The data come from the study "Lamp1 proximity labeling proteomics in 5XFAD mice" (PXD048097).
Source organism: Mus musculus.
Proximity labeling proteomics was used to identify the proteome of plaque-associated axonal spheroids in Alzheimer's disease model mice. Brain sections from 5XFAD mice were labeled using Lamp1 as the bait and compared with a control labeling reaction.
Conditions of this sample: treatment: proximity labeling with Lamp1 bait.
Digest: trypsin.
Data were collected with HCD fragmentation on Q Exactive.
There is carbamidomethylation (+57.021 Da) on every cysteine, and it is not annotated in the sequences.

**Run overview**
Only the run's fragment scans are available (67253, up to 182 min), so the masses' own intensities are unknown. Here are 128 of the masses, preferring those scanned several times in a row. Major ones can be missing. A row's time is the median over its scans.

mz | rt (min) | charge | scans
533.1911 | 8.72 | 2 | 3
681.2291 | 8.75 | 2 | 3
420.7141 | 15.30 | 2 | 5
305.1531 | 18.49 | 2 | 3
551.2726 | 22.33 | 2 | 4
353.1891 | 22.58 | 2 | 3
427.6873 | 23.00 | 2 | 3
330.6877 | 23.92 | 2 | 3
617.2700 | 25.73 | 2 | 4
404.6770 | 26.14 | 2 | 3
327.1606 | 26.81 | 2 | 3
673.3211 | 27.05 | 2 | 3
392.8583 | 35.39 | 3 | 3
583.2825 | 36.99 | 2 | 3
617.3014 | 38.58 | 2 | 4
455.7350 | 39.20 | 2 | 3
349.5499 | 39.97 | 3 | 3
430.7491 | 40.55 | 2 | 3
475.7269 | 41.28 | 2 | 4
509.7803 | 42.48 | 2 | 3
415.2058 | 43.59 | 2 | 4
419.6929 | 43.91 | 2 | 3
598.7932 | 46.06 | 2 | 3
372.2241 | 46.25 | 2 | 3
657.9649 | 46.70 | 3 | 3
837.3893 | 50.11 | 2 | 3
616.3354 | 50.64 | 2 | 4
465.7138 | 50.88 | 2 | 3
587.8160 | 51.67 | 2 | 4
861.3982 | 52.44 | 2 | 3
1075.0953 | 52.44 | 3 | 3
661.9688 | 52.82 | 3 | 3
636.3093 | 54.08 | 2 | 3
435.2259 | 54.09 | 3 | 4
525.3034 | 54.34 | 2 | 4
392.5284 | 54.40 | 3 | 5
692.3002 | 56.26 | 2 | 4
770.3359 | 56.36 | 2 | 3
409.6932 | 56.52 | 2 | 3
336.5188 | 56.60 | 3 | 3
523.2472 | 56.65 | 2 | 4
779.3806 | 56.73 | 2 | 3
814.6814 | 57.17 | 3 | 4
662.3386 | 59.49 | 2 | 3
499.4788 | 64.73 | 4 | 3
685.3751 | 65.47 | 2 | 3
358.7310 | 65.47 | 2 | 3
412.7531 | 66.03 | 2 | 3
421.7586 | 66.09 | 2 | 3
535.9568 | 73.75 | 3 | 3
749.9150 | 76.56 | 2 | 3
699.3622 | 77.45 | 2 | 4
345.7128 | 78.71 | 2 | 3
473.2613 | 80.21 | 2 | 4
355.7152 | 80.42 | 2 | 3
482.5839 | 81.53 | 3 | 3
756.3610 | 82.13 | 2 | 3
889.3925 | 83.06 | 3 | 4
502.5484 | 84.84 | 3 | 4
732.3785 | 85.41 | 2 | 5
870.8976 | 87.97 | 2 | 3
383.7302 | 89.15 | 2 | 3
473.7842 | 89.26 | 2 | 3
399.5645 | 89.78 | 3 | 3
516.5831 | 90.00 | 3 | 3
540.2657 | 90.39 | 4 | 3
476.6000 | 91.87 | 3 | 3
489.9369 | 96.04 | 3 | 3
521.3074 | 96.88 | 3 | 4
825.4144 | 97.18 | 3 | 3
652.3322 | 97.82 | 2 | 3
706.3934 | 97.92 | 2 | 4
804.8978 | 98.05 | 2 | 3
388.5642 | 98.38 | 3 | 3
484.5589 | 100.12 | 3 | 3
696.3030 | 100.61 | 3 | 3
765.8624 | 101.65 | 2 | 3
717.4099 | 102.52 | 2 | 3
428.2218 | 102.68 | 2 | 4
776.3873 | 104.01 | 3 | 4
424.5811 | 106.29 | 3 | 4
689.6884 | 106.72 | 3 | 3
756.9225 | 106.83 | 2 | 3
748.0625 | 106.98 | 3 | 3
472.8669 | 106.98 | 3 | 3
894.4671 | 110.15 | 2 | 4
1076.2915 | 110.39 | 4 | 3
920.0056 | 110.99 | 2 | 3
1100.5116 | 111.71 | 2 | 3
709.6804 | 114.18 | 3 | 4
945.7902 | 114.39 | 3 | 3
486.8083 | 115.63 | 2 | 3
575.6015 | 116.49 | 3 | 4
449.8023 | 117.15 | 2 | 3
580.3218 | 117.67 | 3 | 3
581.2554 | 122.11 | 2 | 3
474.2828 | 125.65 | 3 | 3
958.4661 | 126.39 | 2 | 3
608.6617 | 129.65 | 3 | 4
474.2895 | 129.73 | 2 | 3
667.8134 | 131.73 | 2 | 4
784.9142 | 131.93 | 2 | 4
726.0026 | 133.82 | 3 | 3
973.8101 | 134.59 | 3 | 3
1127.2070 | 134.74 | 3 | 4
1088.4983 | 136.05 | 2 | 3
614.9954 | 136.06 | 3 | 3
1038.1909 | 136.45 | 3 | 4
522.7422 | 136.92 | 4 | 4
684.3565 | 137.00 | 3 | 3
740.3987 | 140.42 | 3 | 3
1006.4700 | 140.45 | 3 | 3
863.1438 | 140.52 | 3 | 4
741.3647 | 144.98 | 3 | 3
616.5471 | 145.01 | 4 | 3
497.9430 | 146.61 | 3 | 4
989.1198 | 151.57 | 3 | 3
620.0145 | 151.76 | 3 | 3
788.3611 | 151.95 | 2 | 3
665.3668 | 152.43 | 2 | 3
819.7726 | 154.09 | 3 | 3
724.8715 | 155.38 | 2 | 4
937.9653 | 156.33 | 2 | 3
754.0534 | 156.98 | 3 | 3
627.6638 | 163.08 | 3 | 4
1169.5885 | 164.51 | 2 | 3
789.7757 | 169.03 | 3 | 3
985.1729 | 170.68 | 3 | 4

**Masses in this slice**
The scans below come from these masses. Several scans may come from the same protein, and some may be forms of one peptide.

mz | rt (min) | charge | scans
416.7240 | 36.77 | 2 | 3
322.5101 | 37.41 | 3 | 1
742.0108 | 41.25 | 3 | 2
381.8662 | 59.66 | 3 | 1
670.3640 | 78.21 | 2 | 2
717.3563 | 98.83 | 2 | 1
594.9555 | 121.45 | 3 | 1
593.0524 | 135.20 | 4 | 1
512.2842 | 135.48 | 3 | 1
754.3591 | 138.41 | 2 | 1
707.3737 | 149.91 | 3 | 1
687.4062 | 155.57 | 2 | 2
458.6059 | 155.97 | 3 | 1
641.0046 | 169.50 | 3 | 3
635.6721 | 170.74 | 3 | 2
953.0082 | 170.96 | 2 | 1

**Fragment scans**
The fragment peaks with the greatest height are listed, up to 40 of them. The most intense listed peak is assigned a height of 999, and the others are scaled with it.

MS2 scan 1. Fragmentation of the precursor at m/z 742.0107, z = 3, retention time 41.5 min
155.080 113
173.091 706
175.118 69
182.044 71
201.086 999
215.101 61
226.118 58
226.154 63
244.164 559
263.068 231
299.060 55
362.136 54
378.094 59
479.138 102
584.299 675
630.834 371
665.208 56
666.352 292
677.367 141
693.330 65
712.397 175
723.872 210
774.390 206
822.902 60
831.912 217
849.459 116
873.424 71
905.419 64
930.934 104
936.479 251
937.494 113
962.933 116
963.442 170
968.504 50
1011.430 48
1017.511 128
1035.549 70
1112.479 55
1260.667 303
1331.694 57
Assignment: AEVDM[+15.9949]DTDAPQVSHKPGGEPK 0.99
Source protein: Cytoplasmic dynein 1 heavy chain 1 (Dync1h1, Q9JHU4)
Peak annotations: y2+ = 244.16 | y6+ = 584.30 | y7+ = 712.40 | y8+ = 849.46 | y9+ = 936.48 | y10+ = 1035.55 | y12+ = 1260.67 | y12++ = 630.83 | y13+ = 1331.69 | y13++ = 666.35 | y14++ = 723.87 | y15++ = 774.39 | y16++ = 831.91 | y17++ = 905.42 | y18++ = 962.93 | b2+ = 201.09 | y2-H2O+ = 226.15 | y16-H2O++ = 822.90 | y17-CH4SO++ = 873.42 | y18-CH4SO++ = 930.93 | a2+ = 173.09 | int PG = 155.08 | int VD = 215.10 | int PQ = 226.12 | int DM[+15.9949] = 263.07 | int VDM[+15.9949] = 362.14 | int DM[+15.9949]D = 378.09 | int DM[+15.9949]DT = 479.14 | int PQVSHK = 677.37 | y18++ M+1 = 963.44

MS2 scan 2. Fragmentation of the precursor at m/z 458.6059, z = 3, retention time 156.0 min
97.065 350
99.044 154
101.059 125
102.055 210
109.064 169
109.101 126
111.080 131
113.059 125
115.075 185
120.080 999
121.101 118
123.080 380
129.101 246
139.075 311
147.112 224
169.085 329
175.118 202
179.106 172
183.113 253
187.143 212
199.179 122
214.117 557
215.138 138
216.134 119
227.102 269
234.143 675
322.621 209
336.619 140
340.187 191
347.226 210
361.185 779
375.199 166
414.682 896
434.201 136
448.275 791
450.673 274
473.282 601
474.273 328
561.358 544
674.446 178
Assignment: VNFLPEIITLSK 0.99
Source protein: Cytoplasmic dynein 1 heavy chain 1 (Dync1h1, Q9JHU4)
Peak annotations: y1+ = 147.11 | y2+ = 234.14 | y3+ = 347.23 | y4+ = 448.28 | y5+ = 561.36 | y6+ = 674.45 | b2+ = 214.12 | b3+ = 361.19 | b4+ = 474.27 | y1-H2O+ = 129.10 | y2-H2O+ = 216.13 | y2-NH3++ = 109.06 | int IT-CO = 187.14 | int IT = 215.14 | int PE = 227.10 | int LPE = 340.19 | int NFL = 375.20 | imm(E) = 102.06 | imm(F) = 120.08

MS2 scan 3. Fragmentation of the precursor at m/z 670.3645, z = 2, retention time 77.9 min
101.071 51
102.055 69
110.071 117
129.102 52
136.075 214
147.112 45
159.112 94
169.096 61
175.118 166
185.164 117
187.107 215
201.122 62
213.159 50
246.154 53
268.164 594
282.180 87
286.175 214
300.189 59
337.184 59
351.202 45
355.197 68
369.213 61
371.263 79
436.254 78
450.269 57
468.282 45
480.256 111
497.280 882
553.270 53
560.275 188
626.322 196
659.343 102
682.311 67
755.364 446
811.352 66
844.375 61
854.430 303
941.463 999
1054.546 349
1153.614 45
Assignment: VSVISVEEPPQR 0.99
Source protein: Electron transfer flavoprotein subunit beta (Etfb, Q9DCW4)
Peak annotations: y1+ = 175.12 | y4+ = 497.28 | y5+ = 626.32 | y6+ = 755.36 | y7+ = 854.43 | y8+ = 941.46 | y9+ = 1054.55 | y10+ = 1153.61 | b2+ = 187.11 | b3+ = 286.18 | y4-NH3+ = 480.26 | b2-H2O+ = 169.10 | b3-H2O+ = 268.16 | b5-H2O+ = 468.28 | a2+ = 159.11 | int VI-CO = 185.16 | int IS = 201.12 | int VI = 213.16 | int SVI-H2O = 282.18 | int SVI = 300.19 | imm(Q) = 101.07 | imm(E) = 102.06

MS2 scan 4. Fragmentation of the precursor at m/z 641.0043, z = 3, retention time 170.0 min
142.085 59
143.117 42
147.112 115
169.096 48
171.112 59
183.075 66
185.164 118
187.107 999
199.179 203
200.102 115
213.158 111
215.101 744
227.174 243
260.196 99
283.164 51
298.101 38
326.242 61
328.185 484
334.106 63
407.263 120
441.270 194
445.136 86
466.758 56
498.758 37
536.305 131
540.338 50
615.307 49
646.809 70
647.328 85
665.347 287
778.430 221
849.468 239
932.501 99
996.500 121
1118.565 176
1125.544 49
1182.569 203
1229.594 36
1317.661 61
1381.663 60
Assignment: DVLLVAQGEM[+15.9949]ALEEFLK 0.99
Source protein: Cytoplasmic dynein 1 heavy chain 1 (Dync1h1, Q9JHU4)
Peak annotations: y1+ = 147.11 | y2+ = 260.20 | y3+ = 407.26 | y4+ = 536.31 | y5+ = 665.35 | y6+ = 778.43 | y7+ = 849.47 | y8+ = 996.50 | y8++ = 498.76 | y9+ = 1125.54 | y10+ = 1182.57 | y12+ = 1381.66 | b2+ = 215.10 | b3+ = 328.19 | b4+ = 441.27 | b5+ = 540.34 | y8-CH4SO+ = 932.50 | y8-CH4SO++ = 466.76 | y10-CH4SO+ = 1118.57 | y11-H2O++ = 646.81 | y12-CH4SO+ = 1317.66 | a2+ = 187.11 | int VA-CO = 143.12 | int VA = 171.11 | int VL-CO = 185.16 | int LL-CO = 199.18 | int AQ = 200.10 | int VL = 213.16 | int LL = 227.17 | int VLL = 326.24 | int GEM[+15.9949] = 334.11

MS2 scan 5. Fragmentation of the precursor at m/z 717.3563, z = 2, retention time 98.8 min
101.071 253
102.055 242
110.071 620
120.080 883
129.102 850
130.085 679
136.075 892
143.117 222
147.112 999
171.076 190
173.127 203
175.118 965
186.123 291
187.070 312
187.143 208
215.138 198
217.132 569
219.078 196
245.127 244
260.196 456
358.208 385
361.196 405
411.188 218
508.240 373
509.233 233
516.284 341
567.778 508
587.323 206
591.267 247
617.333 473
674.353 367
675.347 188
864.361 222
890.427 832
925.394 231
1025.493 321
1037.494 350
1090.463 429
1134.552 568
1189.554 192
Assignment: EGLPFGTDGTGNIR 0.90
Source protein: Adhesion G protein-coupled receptor A1 (Adgra1, Q8C4G9)
Peak annotations: y1+ = 175.12 | y6+ = 617.33 | y9+ = 890.43 | y10+ = 1037.49 | y11+ = 1134.55 | y11++ = 567.78 | b2+ = 187.07 | a1+ = 102.06 | int LPF = 358.21 | imm(F) = 120.08

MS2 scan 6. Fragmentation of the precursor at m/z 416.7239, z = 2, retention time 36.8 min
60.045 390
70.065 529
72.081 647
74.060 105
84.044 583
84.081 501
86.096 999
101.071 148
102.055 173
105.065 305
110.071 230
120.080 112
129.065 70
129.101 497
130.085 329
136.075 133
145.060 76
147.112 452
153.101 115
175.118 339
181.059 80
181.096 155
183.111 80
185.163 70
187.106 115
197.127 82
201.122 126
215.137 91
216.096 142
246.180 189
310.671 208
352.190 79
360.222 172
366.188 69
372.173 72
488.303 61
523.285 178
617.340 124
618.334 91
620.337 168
Assignment: SQELEVK 0.95
Source protein: Cytoplasmic dynein 1 heavy chain 1 (Dync1h1, Q9JHU4)
Peak annotations: y1+ = 147.11 | y2+ = 246.18 | y4+ = 488.30 | y5+ = 617.34 | b2+ = 216.10 | y1-H2O+ = 129.10 | y1-NH3+ = 130.09 | a1+ = 60.05 | int ELE = 372.17 | imm(V) = 72.08 | imm(E-H2O) = 84.04 | imm(K-NH3) = 84.08 | imm(L/I) = 86.10 | imm(Q) = 101.07 | imm(E) = 102.06

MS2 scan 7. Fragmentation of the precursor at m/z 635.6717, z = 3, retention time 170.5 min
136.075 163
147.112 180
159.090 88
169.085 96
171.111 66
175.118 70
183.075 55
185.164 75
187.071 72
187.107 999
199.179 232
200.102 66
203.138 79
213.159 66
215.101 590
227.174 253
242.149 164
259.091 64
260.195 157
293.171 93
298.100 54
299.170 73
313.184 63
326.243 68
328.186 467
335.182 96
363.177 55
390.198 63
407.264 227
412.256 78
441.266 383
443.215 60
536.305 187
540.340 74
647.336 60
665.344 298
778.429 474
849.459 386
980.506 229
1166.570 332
Compared with scan 4, the neutral mass is about 16.00 Da lighter. Shared peaks include that scan's b5+, y1+, y2+, y3+, y4+, y5+, y6+ and y7+. Shifted by that mass: scan 4's y8+ to 980.51, y10+ to 1166.57.
Assignment: DVLLVAQGEMALEEFLK 0.99
Source protein: Cytoplasmic dynein 1 heavy chain 1 (Dync1h1, Q9JHU4)
Peak annotations: y1+ = 147.11 | y2+ = 260.20 | y3+ = 407.26 | y4+ = 536.31 | y5+ = 665.34 | y6+ = 778.43 | y7+ = 849.46 | y8+ = 980.51 | y10+ = 1166.57 | b2+ = 215.10 | b3+ = 328.19 | b4+ = 441.27 | b5+ = 540.34 | y5-H2O+ = 647.34 | a2+ = 187.11 | int VA = 171.11 | int VL-CO = 185.16 | int GE = 187.07 | int LL-CO = 199.18 | int AQ = 200.10 | int VL = 213.16 | int LL = 227.17 | int EE = 259.09 | int VAQ = 299.17 | int VLL = 326.24 | int EFL = 390.20 | int LVAQ = 412.26

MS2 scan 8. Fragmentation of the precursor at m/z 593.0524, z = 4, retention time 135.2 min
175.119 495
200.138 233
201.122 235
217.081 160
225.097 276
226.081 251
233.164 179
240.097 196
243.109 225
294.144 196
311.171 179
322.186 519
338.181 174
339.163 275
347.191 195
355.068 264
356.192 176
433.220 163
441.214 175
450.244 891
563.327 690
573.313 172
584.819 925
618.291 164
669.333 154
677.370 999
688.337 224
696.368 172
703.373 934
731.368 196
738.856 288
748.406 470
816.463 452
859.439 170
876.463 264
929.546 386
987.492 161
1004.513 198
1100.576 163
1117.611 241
Assignment: QNLFTTWSHHLQQANIQFR 0.99
Source protein: Cytoplasmic dynein 1 heavy chain 1 (Dync1h1, Q9JHU4)
Peak annotations: y1+ = 175.12 | y2+ = 322.19 | y3+ = 450.24 | y4+ = 563.33 | y5+ = 677.37 | y6+ = 748.41 | y7+ = 876.46 | y8+ = 1004.51 | y9+ = 1117.61 | y11++ = 696.37 | b2+ = 243.11 | b3+ = 356.19 | y3-NH3+ = 433.22 | y7-NH3+ = 859.44 | y8-NH3+ = 987.49 | y9-NH3+ = 1100.58 | y12-NH3++ = 731.37 | b2-H2O+ = 225.10 | b2-NH3+ = 226.08 | b3-H2O+ = 338.18 | b3-NH3+ = 339.16 | b6-NH3+ = 688.34 | b12-NH3++ = 738.86
Probable co-eluting peptide: QELLGWLAEK (2+, m/z 593.83): y3+ = 347.19 | y6+ = 703.37 | y7+ = 816.46 | y8+ = 929.55

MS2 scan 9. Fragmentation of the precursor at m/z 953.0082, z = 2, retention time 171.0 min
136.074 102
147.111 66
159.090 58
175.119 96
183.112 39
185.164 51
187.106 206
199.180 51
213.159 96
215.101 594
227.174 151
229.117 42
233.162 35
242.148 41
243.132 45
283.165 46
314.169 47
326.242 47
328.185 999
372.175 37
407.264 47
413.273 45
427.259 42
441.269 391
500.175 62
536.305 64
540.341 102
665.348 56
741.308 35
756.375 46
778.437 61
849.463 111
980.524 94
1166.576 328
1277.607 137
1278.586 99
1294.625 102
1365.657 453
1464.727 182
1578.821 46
Same neutral mass as scan 7, at another charge and at about the same time. The peaks in common include that scan's y1+, y3+, y4+, y5+, y6+, y7+, y8+ and y10+.
Assignment: DVLLVAQGEMALEEFLK 0.99
Source protein: Cytoplasmic dynein 1 heavy chain 1 (Dync1h1, Q9JHU4)
Peak annotations: y1+ = 147.11 | y3+ = 407.26 | y4+ = 536.31 | y5+ = 665.35 | y6+ = 778.44 | y7+ = 849.46 | y8+ = 980.52 | y10+ = 1166.58 | y11+ = 1294.63 | y12+ = 1365.66 | y13+ = 1464.73 | b2+ = 215.10 | b3+ = 328.19 | b4+ = 441.27 | b5+ = 540.34 | y11-NH3+ = 1277.61 | a2+ = 187.11 | a4+ = 413.27 | int VL-CO = 185.16 | int LL-CO = 199.18 | int VL = 213.16 | int LL = 227.17 | int LE = 243.13 | int ALE = 314.17 | int VLL = 326.24 | int LEE = 372.18

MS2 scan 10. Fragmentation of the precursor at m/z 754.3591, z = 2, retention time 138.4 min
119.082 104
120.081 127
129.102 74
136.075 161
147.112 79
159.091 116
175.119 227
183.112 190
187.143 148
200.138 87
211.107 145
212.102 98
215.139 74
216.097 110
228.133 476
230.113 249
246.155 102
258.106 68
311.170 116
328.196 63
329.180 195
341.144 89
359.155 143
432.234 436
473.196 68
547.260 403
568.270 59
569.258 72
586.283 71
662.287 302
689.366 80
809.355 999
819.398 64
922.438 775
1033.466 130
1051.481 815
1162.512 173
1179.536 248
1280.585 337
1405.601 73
Assignment: LNTQEIFDDWAR 0.99
Source protein: Cytoplasmic dynein 1 heavy chain 1 (Dync1h1, Q9JHU4)
Peak annotations: y1+ = 175.12 | y2+ = 246.16 | y3+ = 432.23 | y4+ = 547.26 | y5+ = 662.29 | y6+ = 809.36 | y7+ = 922.44 | y8+ = 1051.48 | y9+ = 1179.54 | y10+ = 1280.59 | b2+ = 228.13 | b3+ = 329.18 | b5+ = 586.28 | y8-H2O+ = 1033.47 | y9-NH3+ = 1162.51 | b2-NH3+ = 211.11 | b3-H2O+ = 311.17 | b5-H2O+ = 568.27 | b5-NH3+ = 569.26 | a2+ = 200.14 | int TQ-H2O = 212.10 | int NT = 216.10 | int TQ = 230.11 | int QE = 258.11 | int TQE-H2O = 341.14 | int TQE = 359.16 | int NTQE = 473.20 | imm(F) = 120.08 | imm(W) = 159.09

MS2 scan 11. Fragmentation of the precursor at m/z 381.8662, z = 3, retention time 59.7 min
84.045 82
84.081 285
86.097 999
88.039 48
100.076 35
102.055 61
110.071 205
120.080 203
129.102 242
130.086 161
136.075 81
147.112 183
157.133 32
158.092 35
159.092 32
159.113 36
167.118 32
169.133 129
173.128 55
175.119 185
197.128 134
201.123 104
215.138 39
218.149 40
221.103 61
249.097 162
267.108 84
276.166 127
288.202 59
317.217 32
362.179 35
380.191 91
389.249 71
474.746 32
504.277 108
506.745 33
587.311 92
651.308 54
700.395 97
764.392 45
Assignment: LEHIM[+15.9949]DLTR 0.99
Source protein: Cytoplasmic dynein 1 heavy chain 1 (Dync1h1, Q9JHU4)
Peak annotations: y1+ = 175.12 | y2+ = 276.17 | y3+ = 389.25 | y4+ = 504.28 | y5+ = 651.31 | y6+ = 764.39 | b3+ = 380.19 | y1-NH3+ = 158.09 | y5-CH4SO+ = 587.31 | y6-CH4SO+ = 700.40 | y8-H2O++ = 506.75 | b3-H2O+ = 362.18 | a2+ = 215.14 | int EH-H2O = 249.10 | int EH = 267.11 | imm(E-H2O) = 84.05 | imm(L/I) = 86.10 | imm(D) = 88.04 | imm(E) = 102.06 | imm(H) = 110.07

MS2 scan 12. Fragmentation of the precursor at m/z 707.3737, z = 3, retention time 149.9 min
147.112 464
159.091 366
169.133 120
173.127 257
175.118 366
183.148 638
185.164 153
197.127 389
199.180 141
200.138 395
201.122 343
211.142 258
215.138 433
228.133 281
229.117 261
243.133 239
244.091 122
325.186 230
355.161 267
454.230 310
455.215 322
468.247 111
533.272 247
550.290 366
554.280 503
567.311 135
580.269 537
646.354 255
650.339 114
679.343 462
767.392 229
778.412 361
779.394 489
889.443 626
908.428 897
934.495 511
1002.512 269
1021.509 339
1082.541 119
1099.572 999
Assignment: VPVEEPAGELPLNEIEAWK 0.90
Source protein: 5'-3' exonuclease PLD3 (Pld3, O35405)
Peak annotations: y1+ = 147.11 | y4+ = 533.27 | y5+ = 646.35 | y7+ = 889.44 | y8+ = 1002.51 | y9+ = 1099.57 | y9++ = 550.29 | b2+ = 197.13 | b5+ = 554.28 | b8+ = 779.39 | b9+ = 908.43 | b10+ = 1021.51 | y9-NH3+ = 1082.54 | a2+ = 169.13 | int LP-CO = 183.15 | int LN-CO = 200.14 | int VE-CO = 201.12 | int LP = 211.14 | int EL-CO = 215.14 | int LN = 228.13 | int VE = 229.12 | int EL = 243.13 | int NE = 244.09 | int PLN = 325.19 | int EPAG = 355.16 | int PLNE = 454.23 | int PVEE = 455.22 | int PAGEL = 468.25 | int PLNEI = 567.31 | imm(W) = 159.09

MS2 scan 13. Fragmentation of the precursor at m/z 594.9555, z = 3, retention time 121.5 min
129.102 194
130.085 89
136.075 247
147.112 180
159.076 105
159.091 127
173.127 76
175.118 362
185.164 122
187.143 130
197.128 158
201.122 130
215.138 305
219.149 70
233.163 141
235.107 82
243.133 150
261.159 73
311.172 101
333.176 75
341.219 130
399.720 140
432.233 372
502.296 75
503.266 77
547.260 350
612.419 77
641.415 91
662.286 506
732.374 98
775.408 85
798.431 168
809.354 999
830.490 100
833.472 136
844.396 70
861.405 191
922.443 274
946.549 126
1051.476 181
Relative to scan 10, this peptide measures about 275.14 Da heavier. Recurring here: scan 10's y1+, y3+, y4+, y5+, y6+, y7+ and y8+. Shifted by that mass: that scan's b2+ to 503.27 (b4+ here), b5+ to 861.41 (b7+ here).
Assignment: M[+15.9949]KLNTQEIFDDWAR 0.99
Source protein: Cytoplasmic dynein 1 heavy chain 1 (Dync1h1, Q9JHU4)
Peak annotations: y1+ = 175.12 | y3+ = 432.23 | y4+ = 547.26 | y5+ = 662.29 | y6+ = 809.35 | y7+ = 922.44 | y8+ = 1051.48 | b4+ = 503.27 | b6+ = 732.37 | b7+ = 861.41 | b4-H2O++ = 243.13 | b7-NH3+ = 844.40 | int IF-CO = 233.16 | int IF = 261.16 | imm(W) = 159.09

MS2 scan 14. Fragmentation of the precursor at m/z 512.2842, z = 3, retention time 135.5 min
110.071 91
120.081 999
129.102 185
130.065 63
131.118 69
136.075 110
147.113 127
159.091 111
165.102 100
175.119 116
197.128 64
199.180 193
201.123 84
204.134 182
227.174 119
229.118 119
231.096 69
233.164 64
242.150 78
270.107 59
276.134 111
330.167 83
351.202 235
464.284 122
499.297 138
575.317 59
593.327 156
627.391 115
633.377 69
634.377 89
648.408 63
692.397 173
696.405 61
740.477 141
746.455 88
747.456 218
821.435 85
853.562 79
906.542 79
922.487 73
Assignment: LLAESVTEVEIFGK 0.99
Source protein: Cytoplasmic dynein 1 heavy chain 1 (Dync1h1, Q9JHU4)
Peak annotations: y1+ = 147.11 | y2+ = 204.13 | y3+ = 351.20 | y4+ = 464.28 | y5+ = 593.33 | y6+ = 692.40 | y7+ = 821.44 | y8+ = 922.49 | b2+ = 227.17 | y1-H2O+ = 129.10 | y5-H2O+ = 575.32 | a2+ = 199.18 | int VT = 201.12 | int EV = 229.12 | int TE = 231.10 | int VTE = 330.17 | imm(F) = 120.08
Probable co-eluting peptide: LQLTDLLIKPVQR (3+, m/z 512.99): y1+ = 175.12 | b2+ = 242.15 | y4+ = 499.30 | y5+ = 627.39 | y6+ = 740.48 | y7+ = 853.56

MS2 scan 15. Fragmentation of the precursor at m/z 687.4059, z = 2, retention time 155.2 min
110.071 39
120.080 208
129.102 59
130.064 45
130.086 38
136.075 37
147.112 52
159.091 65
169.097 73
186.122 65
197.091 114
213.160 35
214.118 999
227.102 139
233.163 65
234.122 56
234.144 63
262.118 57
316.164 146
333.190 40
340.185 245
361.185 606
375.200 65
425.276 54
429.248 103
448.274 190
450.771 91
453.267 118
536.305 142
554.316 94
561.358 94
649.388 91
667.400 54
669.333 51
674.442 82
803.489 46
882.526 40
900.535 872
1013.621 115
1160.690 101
Same neutral mass as scan 2, at another charge. Shared peaks include scan 2's b2+, b3+, y1+, y2+, y4+, y5+ and y6+.
Assignment: VNFLPEIITLSK 0.99
Source protein: Cytoplasmic dynein 1 heavy chain 1 (Dync1h1, Q9JHU4)
Peak annotations: y1+ = 147.11 | y2+ = 234.14 | y4+ = 448.27 | y5+ = 561.36 | y6+ = 674.44 | y7+ = 803.49 | y8+ = 900.54 | y8++ = 450.77 | y9+ = 1013.62 | y10+ = 1160.69 | b2+ = 214.12 | b3+ = 361.19 | y1-H2O+ = 129.10 | y1-NH3+ = 130.09 | y8-H2O+ = 882.53 | b2-NH3+ = 197.09 | a2+ = 186.12 | a3+ = 333.19 | int PE = 227.10 | int NF-CO = 234.12 | int NF = 262.12 | int LPE = 340.19 | int NFL = 375.20 | int LPEI = 453.27 | int PEIIT = 554.32 | int PEIITL = 667.40 | imm(F) = 120.08

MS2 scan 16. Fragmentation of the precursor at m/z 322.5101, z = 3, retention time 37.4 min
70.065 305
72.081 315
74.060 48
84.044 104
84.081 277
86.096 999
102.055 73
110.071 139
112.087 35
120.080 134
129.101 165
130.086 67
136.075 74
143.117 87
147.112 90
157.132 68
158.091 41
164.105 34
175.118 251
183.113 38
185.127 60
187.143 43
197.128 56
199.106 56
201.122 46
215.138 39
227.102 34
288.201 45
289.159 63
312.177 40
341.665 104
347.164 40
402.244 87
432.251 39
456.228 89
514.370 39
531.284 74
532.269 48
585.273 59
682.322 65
Assignment: LAVPESGHR 0.99
Source protein: Adhesion G protein-coupled receptor A1 (Adgra1, Q8C4G9)
Peak annotations: y1+ = 175.12 | y2+ = 312.18 | y4+ = 456.23 | y5+ = 585.27 | y6+ = 682.32 | y6++ = 341.67 | b2+ = 185.13 | y1-NH3+ = 158.09 | a2+ = 157.13 | int VP = 197.13 | int PE-CO = 199.11 | int PE = 227.10 | imm(P) = 70.07 | imm(V) = 72.08 | imm(E-H2O) = 84.04 | imm(L/I) = 86.10 | imm(E) = 102.06 | imm(H) = 110.07 | imm(R-NH3) = 112.09

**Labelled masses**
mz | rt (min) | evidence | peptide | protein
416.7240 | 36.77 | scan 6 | SQELEVK | Dync1h1
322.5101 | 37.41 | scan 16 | LAVPESGHR | Adgra1
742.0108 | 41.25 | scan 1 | AEVDM[+15.9949]DTDAPQVSHKPGGEPK | Dync1h1
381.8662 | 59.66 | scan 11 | LEHIM[+15.9949]DLTR | Dync1h1
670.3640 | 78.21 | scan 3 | VSVISVEEPPQR | Etfb
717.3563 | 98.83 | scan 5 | EGLPFGTDGTGNIR | Adgra1
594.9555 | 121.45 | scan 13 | M[+15.9949]KLNTQEIFDDWAR | Dync1h1
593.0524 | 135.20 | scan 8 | QNLFTTWSHHLQQANIQFR | Dync1h1
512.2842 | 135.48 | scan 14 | LLAESVTEVEIFGK | Dync1h1
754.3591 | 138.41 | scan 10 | LNTQEIFDDWAR | Dync1h1
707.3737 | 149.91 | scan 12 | VPVEEPAGELPLNEIEAWK | Pld3
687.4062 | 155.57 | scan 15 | VNFLPEIITLSK | Dync1h1
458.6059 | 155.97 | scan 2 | VNFLPEIITLSK | Dync1h1
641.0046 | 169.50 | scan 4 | DVLLVAQGEM[+15.9949]ALEEFLK | Dync1h1
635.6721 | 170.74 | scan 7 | DVLLVAQGEMALEEFLK | Dync1h1
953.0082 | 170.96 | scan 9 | DVLLVAQGEMALEEFLK | Dync1h1

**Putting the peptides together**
- Scans 1, 2, 4, 6, 7, 8, 9, 10, 11, 13, 14 and 15: 9 peptides of Cytoplasmic dynein 1 heavy chain 1 (Dync1h1, Q9JHU4). These scans cover residues 689-702, 735-746, 932-952, 1446-1462, 1714-1727, 2441-2449, 3224-3230 and 3524-3542 of its 4644 residues.
- Scans 5 and 16: 2 peptides of Adhesion G protein-coupled receptor A1 (Adgra1, Q8C4G9). These scans cover residues 224-232 and 555-568 of its 578 residues.